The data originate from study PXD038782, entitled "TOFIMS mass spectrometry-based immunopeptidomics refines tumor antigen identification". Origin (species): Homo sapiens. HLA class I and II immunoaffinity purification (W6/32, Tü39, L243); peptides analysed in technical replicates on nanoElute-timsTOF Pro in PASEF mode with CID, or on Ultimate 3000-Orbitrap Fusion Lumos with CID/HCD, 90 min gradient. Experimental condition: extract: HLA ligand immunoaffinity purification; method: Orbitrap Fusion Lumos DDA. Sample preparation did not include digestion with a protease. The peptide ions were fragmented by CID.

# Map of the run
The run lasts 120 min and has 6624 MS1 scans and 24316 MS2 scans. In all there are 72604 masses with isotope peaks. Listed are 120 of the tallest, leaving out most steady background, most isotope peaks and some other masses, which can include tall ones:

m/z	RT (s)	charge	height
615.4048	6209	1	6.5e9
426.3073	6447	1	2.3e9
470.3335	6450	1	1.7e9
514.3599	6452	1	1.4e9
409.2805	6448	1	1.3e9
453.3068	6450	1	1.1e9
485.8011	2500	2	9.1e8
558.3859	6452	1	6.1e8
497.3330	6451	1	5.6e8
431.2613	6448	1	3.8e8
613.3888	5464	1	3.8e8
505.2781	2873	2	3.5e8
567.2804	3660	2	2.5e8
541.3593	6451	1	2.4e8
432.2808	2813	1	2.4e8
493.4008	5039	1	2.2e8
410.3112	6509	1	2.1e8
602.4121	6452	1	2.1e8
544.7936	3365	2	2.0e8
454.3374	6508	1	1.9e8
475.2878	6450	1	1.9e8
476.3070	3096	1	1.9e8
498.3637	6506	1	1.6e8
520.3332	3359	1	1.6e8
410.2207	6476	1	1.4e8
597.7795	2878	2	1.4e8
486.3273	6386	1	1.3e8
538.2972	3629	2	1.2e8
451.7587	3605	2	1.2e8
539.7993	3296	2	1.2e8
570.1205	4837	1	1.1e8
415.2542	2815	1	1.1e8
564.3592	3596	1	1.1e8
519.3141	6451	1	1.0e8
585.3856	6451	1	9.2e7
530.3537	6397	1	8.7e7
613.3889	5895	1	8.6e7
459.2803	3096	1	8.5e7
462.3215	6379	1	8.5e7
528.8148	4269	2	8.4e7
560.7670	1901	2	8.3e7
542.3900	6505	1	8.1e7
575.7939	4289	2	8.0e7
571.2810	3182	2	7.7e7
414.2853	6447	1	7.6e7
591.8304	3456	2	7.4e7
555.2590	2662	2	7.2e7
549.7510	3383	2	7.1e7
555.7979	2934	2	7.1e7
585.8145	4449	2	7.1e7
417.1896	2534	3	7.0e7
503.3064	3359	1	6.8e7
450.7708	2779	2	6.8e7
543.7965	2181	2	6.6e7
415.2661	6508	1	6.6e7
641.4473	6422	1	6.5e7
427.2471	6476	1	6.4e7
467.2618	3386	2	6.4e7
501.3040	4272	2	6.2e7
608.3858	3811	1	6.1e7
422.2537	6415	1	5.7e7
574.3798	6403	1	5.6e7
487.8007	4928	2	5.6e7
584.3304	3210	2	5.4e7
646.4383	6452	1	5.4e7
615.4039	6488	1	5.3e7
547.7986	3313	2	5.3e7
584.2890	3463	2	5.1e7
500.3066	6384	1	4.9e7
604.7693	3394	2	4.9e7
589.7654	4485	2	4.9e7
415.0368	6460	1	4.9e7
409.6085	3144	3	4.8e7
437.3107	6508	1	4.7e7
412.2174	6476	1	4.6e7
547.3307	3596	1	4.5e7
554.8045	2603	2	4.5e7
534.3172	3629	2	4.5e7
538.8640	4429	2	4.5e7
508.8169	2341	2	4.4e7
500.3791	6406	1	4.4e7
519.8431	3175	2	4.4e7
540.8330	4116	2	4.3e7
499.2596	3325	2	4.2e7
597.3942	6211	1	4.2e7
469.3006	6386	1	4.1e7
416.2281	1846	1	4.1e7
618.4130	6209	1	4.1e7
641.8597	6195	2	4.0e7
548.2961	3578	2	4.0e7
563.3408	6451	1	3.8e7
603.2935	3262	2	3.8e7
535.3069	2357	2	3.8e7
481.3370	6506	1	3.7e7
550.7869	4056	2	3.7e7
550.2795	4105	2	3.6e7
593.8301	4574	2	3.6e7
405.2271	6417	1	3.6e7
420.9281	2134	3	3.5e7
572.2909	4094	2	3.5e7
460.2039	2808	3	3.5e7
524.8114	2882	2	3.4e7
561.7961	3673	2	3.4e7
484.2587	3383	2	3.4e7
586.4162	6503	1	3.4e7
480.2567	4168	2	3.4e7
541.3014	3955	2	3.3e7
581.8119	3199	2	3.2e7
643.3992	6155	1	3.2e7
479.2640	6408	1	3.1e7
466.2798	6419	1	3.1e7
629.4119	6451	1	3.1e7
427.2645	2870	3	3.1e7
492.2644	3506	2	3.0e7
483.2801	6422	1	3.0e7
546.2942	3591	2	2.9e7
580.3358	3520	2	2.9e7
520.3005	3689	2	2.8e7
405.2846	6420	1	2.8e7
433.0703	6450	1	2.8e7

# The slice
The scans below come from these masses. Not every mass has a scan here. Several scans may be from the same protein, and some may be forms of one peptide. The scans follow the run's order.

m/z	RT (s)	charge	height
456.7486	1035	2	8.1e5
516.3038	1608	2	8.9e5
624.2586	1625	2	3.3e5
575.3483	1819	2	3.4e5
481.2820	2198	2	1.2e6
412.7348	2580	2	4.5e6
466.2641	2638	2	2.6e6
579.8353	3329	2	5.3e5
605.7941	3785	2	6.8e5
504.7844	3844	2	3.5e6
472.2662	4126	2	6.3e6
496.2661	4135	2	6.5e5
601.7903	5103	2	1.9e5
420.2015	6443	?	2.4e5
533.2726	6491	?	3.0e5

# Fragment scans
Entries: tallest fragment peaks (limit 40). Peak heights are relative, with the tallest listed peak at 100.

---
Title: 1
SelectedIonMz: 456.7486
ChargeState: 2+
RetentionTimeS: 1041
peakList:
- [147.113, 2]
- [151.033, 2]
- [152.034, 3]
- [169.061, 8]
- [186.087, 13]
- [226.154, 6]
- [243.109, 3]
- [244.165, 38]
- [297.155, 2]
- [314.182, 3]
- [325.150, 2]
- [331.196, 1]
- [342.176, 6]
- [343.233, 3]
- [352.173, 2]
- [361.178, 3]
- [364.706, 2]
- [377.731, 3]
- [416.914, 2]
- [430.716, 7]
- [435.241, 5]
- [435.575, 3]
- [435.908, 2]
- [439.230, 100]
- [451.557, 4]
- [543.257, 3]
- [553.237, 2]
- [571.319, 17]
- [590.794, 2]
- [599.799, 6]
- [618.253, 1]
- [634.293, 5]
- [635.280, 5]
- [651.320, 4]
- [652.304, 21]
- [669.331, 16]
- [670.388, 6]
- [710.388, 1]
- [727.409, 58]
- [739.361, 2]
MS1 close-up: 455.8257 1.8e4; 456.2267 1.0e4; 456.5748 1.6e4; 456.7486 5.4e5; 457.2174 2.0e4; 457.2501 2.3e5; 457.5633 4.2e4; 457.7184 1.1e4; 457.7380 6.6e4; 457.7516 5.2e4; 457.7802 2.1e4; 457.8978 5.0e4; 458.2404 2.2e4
Possible sequences:
* GQGVNNVPK (0.99)
From: Protein SPT2 homolog (SPTY2D1, Q68D10)
Ion assignments: 147.113 y1, 169.061 b2-NH3, 186.087 b2, 226.154 y2-H2O, 243.109 b3, 244.165 y2, 314.182 a4, 325.150 b4-NH3, 342.176 b4, 343.233 y3, 553.237 b6-NH3, 571.319 y5, 651.320 b7-H2O, 652.304 b7-NH3, 669.331 b7, 670.388 y6, 710.388 y7-NH3, 727.409 y7

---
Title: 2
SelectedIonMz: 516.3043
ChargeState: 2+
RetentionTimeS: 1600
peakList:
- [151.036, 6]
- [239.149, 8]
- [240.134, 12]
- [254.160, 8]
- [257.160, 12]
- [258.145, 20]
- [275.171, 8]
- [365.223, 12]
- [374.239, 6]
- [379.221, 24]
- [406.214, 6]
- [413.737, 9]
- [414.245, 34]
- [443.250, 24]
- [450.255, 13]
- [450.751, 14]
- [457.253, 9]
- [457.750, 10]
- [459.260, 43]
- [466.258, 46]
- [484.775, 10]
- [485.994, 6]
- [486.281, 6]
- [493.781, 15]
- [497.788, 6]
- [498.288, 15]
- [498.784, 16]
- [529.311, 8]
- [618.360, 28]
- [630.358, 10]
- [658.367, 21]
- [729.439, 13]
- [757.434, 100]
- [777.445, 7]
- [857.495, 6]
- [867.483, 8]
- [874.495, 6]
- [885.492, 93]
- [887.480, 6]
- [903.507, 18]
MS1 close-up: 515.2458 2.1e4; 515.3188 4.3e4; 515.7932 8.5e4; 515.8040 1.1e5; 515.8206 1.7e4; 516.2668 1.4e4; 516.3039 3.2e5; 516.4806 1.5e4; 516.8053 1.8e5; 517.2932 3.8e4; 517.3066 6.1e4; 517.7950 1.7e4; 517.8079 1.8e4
Possible sequences:
* GSLRPFVQK (0.98)
From: Beta/gamma crystallin domain-containing protein 1 (CRYBG1, Q9Y4K1)
Ion assignments: 240.134 b3-H2O, 254.160 int. RP, 257.160 y2-H2O, 258.145 b3, 275.171 y2, 374.239 y3, 379.221 b7++, 414.245 b4, 443.250 b8++, 618.360 y5, 658.367 b6, 729.439 a7, 757.434 b7, 857.495 a8, 867.483 b8-H2O, 885.492 b8

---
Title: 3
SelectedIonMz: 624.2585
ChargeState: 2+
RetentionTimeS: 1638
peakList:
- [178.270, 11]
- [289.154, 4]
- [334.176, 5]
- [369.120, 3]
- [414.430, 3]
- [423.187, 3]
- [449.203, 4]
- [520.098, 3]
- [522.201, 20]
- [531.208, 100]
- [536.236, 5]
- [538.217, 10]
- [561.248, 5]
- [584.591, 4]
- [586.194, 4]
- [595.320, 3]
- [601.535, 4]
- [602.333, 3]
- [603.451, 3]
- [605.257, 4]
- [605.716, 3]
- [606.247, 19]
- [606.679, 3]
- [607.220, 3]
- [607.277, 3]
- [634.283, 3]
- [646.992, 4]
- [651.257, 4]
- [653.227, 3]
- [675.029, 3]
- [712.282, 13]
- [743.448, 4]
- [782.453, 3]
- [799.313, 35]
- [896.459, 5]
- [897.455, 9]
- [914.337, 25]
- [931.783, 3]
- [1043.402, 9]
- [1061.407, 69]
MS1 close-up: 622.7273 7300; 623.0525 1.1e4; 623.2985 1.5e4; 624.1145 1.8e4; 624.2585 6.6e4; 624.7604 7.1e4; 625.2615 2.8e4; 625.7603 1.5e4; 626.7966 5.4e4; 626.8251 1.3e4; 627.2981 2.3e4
Possible sequences:
* SVFDSSSDM(+15.99)EK (0.99)
From: Beta/gamma crystallin domain-containing protein 1 (CRYBG1, Q9Y4K1)
Ion assignments: 334.176 b3, 423.187 y3, 449.203 b4, 522.201 y9-H2O++, 531.208 y9++, 536.236 b5, 538.217 y4, 561.248 y5-CH4SO, 605.257 b6-H2O, 712.282 y6, 799.313 y7, 914.337 y8, 1043.402 y9-H2O, 1061.407 y9

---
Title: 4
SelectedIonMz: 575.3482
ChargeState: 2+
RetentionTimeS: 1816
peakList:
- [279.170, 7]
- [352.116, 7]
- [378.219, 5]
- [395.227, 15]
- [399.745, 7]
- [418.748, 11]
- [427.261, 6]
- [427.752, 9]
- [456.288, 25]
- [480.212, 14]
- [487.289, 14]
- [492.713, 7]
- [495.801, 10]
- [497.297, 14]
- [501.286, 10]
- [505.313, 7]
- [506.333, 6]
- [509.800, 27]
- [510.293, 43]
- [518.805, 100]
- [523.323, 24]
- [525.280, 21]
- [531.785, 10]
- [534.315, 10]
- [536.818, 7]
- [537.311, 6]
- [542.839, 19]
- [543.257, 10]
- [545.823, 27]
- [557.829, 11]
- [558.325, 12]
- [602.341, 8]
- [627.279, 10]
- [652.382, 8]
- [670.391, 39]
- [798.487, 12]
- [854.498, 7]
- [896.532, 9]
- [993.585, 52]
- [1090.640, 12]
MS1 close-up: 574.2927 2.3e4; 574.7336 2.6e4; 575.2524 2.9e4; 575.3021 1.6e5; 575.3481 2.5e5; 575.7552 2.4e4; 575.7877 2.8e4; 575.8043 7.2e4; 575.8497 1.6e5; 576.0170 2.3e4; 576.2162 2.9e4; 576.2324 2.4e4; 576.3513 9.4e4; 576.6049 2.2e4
Possible sequences:
* RPAYRKVFL (0.99)
From: Sterol regulatory element-binding protein 2 (SREBF2, Q12772)
Ion assignments: 279.170 y2, 378.219 b6-NH3++, 427.261 b7-H2O++, 427.752 b7-NH3++, 497.297 y8++, 501.286 b8-NH3++, 506.333 y4, 509.800 b8++, 854.498 b7-NH3, 896.532 y7, 993.585 y8

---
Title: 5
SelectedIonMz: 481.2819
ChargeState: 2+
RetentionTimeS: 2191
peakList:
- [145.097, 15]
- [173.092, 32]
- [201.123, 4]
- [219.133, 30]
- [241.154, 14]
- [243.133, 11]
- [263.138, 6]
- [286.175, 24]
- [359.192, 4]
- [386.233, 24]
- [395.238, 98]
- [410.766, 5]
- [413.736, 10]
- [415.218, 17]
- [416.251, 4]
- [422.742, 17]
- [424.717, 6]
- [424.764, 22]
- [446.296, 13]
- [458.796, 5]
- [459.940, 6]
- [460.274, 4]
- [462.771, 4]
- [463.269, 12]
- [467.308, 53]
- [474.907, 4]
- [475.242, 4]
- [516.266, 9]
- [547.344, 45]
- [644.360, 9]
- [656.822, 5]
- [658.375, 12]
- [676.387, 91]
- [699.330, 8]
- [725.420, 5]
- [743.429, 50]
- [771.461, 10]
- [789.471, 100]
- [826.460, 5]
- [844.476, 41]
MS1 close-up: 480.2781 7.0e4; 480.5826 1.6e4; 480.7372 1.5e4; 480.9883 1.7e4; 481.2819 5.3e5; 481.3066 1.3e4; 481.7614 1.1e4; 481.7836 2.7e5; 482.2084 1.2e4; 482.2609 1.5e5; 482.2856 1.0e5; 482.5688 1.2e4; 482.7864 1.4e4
Possible sequences:
* TAIETKVTV (0.99)
From: Beta/gamma crystallin domain-containing protein 1 (CRYBG1, Q9Y4K1)
Ion assignments: 145.097 a2, 173.092 b2, 201.123 y2-H2O, 219.133 y2, 243.133 int. IE, 286.175 b3, 359.192 int. ETK, 386.233 y7-H2O++, 395.238 y7++, 413.736 b8-H2O++, 415.218 b4, 422.742 b8++, 446.296 y4, 516.266 b5, 547.344 y5, 644.360 b6, 658.375 y6-H2O, 676.387 y6, 725.420 b7-H2O, 743.429 b7, 771.461 y7-H2O, 789.471 y7, 826.460 b8-H2O, 844.476 b8

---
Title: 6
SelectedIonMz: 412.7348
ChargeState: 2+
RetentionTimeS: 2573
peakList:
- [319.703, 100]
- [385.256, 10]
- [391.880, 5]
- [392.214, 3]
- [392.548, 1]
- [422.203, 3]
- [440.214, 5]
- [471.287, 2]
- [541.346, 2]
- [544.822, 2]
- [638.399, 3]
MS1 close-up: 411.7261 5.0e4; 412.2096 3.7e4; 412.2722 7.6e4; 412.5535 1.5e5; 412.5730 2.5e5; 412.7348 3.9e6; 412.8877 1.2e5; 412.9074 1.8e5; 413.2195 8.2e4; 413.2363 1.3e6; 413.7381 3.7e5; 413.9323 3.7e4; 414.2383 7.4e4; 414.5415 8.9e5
Possible sequences:
* DAPGVPRI (0.55)
* DAPGVPLR (0.35)
The fragments do not clearly separate these candidates.
From: Cyclic AMP-responsive element-binding protein 1 (CREB1, P16220), if the peptide is right
Ion assignments for the leading candidate: 319.703 y6++, 385.256 y3, 422.203 b5-H2O, 440.214 b5, 541.346 y5, 638.399 y6

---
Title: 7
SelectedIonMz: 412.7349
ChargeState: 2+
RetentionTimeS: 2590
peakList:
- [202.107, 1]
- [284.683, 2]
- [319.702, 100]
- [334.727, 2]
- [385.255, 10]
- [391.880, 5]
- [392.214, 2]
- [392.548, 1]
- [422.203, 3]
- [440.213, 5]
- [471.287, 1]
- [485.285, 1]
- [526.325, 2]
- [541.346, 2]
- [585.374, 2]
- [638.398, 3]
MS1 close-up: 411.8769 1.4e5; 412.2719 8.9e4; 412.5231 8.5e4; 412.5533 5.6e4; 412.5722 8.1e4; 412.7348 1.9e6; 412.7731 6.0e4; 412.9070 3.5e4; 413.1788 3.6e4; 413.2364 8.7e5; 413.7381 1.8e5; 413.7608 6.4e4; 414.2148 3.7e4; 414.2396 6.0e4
Possible sequences:
* DAPGVPRI (0.55)
* DAPGVPLR (0.35)
The fragments do not clearly separate these candidates.
From: Cyclic AMP-responsive element-binding protein 1 (CREB1, P16220), if the peptide is right
Ion assignments for the leading candidate: 319.702 y6++, 385.255 y3, 422.203 b5-H2O, 440.213 b5, 541.346 y5, 638.398 y6

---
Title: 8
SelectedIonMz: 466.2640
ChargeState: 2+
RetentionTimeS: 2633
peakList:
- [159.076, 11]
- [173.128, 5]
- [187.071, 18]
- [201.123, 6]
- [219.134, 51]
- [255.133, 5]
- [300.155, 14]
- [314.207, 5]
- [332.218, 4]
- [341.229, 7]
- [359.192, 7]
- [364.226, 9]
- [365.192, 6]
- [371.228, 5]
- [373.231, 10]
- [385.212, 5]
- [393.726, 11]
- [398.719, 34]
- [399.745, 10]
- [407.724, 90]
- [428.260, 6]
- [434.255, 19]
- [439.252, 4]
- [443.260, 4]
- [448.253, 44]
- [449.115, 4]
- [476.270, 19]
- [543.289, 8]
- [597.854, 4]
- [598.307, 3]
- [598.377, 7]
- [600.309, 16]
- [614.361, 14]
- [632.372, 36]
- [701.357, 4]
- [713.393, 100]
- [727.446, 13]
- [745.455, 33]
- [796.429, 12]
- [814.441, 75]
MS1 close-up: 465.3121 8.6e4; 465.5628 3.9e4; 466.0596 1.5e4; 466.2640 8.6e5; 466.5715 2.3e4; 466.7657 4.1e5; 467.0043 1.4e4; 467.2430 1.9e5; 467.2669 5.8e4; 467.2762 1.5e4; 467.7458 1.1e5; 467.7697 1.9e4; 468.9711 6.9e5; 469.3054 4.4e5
Possible sequences:
* DALRSGLTV (0.99)
From: Programmed cell death protein 4 (PDCD4, Q53EL6)
Ion assignments: 159.076 a2, 187.071 b2, 201.123 y2-H2O, 219.134 y2, 300.155 b3, 314.207 y3-H2O, 332.218 y3, 341.229 int. ALR, 359.192 int. SGLT, 364.226 y7-H2O++, 371.228 y4-H2O, 373.231 y7++, 398.719 b8-H2O++, 399.745 y8-H2O++, 407.724 b8++, 428.260 int. ALRS, 476.270 y5, 543.289 b5, 600.309 b6, 614.361 y6-H2O, 632.372 y6, 713.393 b7, 727.446 y7-H2O, 745.455 y7, 796.429 b8-H2O, 814.441 b8

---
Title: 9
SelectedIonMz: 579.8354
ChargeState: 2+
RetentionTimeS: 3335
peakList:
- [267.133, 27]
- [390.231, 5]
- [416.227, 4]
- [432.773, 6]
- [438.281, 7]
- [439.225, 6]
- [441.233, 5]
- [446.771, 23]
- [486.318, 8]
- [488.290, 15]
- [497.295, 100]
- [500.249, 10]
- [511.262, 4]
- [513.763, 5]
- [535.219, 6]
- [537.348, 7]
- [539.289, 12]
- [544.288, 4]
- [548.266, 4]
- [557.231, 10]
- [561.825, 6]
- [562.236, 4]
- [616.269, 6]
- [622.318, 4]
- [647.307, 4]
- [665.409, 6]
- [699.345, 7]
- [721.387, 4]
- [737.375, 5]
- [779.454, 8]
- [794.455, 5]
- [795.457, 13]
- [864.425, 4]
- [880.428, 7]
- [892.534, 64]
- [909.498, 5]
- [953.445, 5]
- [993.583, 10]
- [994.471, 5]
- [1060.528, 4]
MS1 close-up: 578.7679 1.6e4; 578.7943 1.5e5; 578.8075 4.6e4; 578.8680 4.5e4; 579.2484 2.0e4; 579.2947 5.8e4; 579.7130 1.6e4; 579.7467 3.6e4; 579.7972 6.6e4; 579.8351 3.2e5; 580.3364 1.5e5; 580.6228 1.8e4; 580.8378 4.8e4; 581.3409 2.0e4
Possible sequences:
* RPAIVQNITF (0.99)
From: Muskelin (MKLN1, Q9UL63)
Ion assignments: 267.133 y2, 390.231 b7++, 438.281 b4, 446.771 b8++, 488.290 b9-H2O++, 497.295 b9++, 537.348 b5, 622.318 y5, 665.409 b6, 721.387 y6, 779.454 b7, 892.534 b8, 993.583 b9

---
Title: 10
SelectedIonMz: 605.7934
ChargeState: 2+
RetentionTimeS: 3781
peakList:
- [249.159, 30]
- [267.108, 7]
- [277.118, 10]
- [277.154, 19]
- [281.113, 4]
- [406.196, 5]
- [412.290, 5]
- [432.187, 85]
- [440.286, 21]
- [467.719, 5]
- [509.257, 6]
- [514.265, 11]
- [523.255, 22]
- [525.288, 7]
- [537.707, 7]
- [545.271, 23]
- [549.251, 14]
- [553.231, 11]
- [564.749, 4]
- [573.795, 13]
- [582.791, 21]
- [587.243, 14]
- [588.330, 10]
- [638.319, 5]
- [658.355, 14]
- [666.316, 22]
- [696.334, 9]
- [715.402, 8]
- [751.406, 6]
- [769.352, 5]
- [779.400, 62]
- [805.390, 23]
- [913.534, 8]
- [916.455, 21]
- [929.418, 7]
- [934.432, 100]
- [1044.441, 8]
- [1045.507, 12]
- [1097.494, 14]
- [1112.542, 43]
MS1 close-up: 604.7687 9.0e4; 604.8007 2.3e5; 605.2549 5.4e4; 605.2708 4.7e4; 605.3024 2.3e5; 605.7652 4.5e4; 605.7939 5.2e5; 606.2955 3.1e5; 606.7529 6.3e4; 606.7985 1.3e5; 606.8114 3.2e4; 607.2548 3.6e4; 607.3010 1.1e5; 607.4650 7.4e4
Possible sequences:
* IYEM(+15.99)ILHEF (0.99)
From: Vacuolar protein sorting-associated protein 41 homolog (VPS41, P49754)
Ion assignments: 249.159 a2, 267.108 int. HE, 277.118 y2-H2O, 277.154 b2, 406.196 b3, 432.187 y3, 467.719 y7++, 523.255 b8++, 545.271 y4, 549.251 y8++, 553.231 b4, 573.795 p-CH4SO++, 638.319 a5, 658.355 y5, 666.316 b5, 715.402 b6-CH4SO, 751.406 a6, 779.400 b6, 805.390 y6, 916.455 b7, 934.432 y7, 1045.507 b8, 1097.494 y8

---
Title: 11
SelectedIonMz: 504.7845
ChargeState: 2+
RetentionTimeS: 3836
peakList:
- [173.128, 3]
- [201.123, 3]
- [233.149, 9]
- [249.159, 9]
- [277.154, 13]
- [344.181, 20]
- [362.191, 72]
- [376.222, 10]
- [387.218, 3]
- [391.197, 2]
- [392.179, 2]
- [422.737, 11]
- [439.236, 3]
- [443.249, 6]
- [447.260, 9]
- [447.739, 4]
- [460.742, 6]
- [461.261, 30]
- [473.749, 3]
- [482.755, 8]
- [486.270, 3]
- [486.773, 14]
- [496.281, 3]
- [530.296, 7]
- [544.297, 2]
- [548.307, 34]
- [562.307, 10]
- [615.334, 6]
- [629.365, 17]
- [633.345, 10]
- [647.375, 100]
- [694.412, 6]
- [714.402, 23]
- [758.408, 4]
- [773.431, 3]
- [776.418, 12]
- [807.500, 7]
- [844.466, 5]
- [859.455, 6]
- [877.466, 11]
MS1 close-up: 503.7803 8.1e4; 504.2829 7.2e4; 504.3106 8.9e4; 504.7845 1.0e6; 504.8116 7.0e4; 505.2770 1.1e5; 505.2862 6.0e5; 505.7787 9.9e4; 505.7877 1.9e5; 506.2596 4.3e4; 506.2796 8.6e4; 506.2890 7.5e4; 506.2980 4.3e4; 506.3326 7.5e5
Possible sequences:
* IYVATVETL (0.99)
From: Acyl-CoA dehydrogenase family member 11 (ACAD11, Q709F0)
Ion assignments: 173.128 int. TV-CO, 201.123 int. TV, 233.149 y2, 249.159 a2, 277.154 b2, 344.181 y3-H2O, 362.191 y3, 376.222 b3, 443.249 y4-H2O, 447.260 b4, 461.261 y4, 530.296 b5-H2O, 544.297 y5-H2O, 548.307 b5, 562.307 y5, 615.334 y6-H2O, 629.365 b6-H2O, 633.345 y6, 647.375 b6, 714.402 y7-H2O, 758.408 b7-H2O, 776.418 b7, 859.455 b8-H2O, 877.466 b8

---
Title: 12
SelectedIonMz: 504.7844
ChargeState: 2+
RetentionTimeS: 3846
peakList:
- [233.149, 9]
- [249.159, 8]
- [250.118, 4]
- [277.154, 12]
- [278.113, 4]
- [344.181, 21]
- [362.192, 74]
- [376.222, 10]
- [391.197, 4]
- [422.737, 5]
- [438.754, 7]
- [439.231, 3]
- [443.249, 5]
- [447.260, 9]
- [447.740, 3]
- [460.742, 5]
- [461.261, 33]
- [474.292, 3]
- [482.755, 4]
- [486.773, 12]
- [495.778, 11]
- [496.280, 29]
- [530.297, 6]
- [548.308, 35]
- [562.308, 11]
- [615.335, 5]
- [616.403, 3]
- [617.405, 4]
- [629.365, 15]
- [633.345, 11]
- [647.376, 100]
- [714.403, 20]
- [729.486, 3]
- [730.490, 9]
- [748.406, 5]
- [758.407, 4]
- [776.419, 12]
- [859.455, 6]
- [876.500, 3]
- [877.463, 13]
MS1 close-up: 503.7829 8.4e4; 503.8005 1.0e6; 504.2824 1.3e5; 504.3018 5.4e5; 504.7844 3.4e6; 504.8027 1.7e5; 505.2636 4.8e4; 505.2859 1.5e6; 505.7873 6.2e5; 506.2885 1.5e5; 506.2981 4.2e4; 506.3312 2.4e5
Same precursor as scan 11 and at about the same time. Recurring here: scan 11's b6, b7, b8, y2, y3, y4, y5 and y6.
Possible sequences:
* IYVATVETL (0.99)
From: Acyl-CoA dehydrogenase family member 11 (ACAD11, Q709F0)
Ion assignments: 233.149 y2, 249.159 a2, 277.154 b2, 344.181 y3-H2O, 362.192 y3, 376.222 b3, 443.249 y4-H2O, 447.260 b4, 461.261 y4, 495.778 p-H2O++, 530.297 b5-H2O, 548.308 b5, 562.308 y5, 615.335 y6-H2O, 629.365 b6-H2O, 633.345 y6, 647.376 b6, 714.403 y7-H2O, 758.407 b7-H2O, 776.419 b7, 859.455 b8-H2O, 877.463 b8

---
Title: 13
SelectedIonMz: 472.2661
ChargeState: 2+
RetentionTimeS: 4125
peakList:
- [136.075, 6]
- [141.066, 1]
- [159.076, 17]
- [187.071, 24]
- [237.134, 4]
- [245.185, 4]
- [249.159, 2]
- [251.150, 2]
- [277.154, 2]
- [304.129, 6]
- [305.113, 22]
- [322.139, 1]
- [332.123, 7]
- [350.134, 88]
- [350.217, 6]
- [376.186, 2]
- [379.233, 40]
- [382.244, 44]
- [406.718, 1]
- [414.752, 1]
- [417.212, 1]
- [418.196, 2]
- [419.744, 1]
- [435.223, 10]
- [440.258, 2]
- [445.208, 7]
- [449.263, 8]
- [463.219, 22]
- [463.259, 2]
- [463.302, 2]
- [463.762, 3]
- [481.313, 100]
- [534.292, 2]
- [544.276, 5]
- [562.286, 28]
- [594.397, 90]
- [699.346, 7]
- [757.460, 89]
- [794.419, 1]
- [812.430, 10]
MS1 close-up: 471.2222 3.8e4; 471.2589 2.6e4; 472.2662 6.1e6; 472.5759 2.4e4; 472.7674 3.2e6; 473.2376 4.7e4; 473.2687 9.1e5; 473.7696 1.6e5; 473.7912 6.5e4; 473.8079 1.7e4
Possible sequences:
* DAYLVHLI (0.99)
From: Probable ATP-dependent RNA helicase DDX49 (DDX49, Q9Y6V7)
Ion assignments: 136.075 imm Y, 159.076 a2, 187.071 b2, 237.134 int. VH, 245.185 y2, 249.159 int. YL-CO, 251.150 int. HL, 277.154 int. YL, 322.139 a3, 332.123 b3-H2O, 350.134 b3, 350.217 int. LVH, 379.233 y6++, 382.244 y3, 406.718 b7++, 414.752 y7++, 435.223 a4, 445.208 b4-H2O, 463.219 b4, 463.259 p-H2O++, 463.302 y4-H2O, 481.313 y4, 534.292 a5, 544.276 b5-H2O, 562.286 b5, 594.397 y5, 699.346 b6, 757.460 y6, 794.419 b7-H2O, 812.430 b7

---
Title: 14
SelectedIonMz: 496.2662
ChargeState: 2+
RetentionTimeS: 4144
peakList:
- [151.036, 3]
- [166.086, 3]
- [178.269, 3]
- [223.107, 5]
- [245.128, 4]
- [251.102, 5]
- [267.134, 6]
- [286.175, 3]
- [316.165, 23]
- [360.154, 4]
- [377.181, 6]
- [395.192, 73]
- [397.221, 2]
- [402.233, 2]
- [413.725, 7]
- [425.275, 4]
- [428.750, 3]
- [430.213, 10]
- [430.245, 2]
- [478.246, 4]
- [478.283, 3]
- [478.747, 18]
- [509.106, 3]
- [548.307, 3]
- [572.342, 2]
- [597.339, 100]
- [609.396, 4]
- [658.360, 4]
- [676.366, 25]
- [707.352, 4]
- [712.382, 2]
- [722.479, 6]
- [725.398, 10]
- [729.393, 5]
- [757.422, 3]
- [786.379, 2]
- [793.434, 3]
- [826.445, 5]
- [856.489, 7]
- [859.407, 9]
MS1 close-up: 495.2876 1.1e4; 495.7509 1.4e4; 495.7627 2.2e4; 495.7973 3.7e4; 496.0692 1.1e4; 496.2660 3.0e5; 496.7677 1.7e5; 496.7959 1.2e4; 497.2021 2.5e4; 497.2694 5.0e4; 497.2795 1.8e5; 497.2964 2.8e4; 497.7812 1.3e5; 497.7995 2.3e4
Possible sequences:
* PFAPAIQTF (0.99)
From: Ubiquitin-like modifier-activating enzyme 7 (UBA7, P41226)
Ion assignments: 166.086 y1, 245.128 b2, 267.134 y2, 316.165 b3, 377.181 y3-H2O, 395.192 y3, 597.339 b6, 658.360 y6-H2O, 676.366 y6, 725.398 b7, 729.393 y7-H2O, 826.445 b8

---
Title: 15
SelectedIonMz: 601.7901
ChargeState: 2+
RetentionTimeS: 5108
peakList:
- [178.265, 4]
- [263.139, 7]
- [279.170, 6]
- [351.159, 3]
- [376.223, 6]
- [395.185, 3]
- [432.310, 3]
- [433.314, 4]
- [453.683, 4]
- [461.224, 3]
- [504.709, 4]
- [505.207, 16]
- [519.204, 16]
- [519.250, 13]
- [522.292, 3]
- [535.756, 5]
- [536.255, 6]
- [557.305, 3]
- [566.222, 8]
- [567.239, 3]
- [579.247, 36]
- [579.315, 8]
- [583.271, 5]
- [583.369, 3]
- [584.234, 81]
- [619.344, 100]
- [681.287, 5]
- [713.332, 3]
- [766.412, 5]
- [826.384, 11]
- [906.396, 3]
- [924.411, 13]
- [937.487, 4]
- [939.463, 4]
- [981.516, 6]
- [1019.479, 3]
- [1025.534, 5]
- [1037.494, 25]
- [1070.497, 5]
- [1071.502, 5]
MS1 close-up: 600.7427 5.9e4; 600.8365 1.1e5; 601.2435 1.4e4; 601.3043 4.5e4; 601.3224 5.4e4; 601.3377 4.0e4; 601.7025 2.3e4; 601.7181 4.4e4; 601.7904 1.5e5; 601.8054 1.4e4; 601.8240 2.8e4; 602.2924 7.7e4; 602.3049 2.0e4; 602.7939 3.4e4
Possible sequences:
* AYSDFPGSVLF (0.99)
From: Membrane-spanning 4-domains subfamily A member 6A (MS4A6A, Q9H2W1)
Ion assignments: 279.170 y2, 522.292 y5, 566.222 b5-H2O, 584.234 b5, 619.344 y6, 681.287 b6, 766.412 y7, 906.396 b9-H2O, 924.411 b9, 1019.479 b10-H2O, 1037.494 b10

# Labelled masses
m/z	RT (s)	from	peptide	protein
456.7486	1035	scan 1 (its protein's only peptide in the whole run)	GQGVNNVPK	SPTY2D1 (rests on one peptide)
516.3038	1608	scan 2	GSLRPFVQK	CRYBG1
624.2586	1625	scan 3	SVFDSSSDM(+15.99)EK	CRYBG1
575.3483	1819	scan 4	RPAYRKVFL	SREBF2
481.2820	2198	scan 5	TAIETKVTV	CRYBG1
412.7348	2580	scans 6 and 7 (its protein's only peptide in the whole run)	DAPGVPRI (uncertain)	CREB1, if the peptide is right (rests on one peptide)
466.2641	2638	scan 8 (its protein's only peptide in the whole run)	DALRSGLTV	PDCD4 (rests on one peptide)
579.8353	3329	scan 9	RPAIVQNITF	MKLN1
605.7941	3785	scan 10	IYEM(+15.99)ILHEF	VPS41
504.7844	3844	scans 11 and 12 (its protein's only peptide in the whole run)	IYVATVETL	ACAD11 (rests on one peptide)
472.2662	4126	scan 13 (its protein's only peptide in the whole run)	DAYLVHLI	DDX49 (rests on one peptide)
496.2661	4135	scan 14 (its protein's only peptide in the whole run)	PFAPAIQTF	UBA7 (rests on one peptide)
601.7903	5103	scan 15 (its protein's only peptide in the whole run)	AYSDFPGSVLF	MS4A6A (rests on one peptide)
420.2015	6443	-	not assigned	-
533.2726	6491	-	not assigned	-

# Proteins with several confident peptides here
- Scans 2, 3 and 5: 3 peptides of Beta/gamma crystallin domain-containing protein 1 (CRYBG1, Q9Y4K1). These scans cover residues 747-755, 1097-1107 and 1986-1994 of its 2131 residues.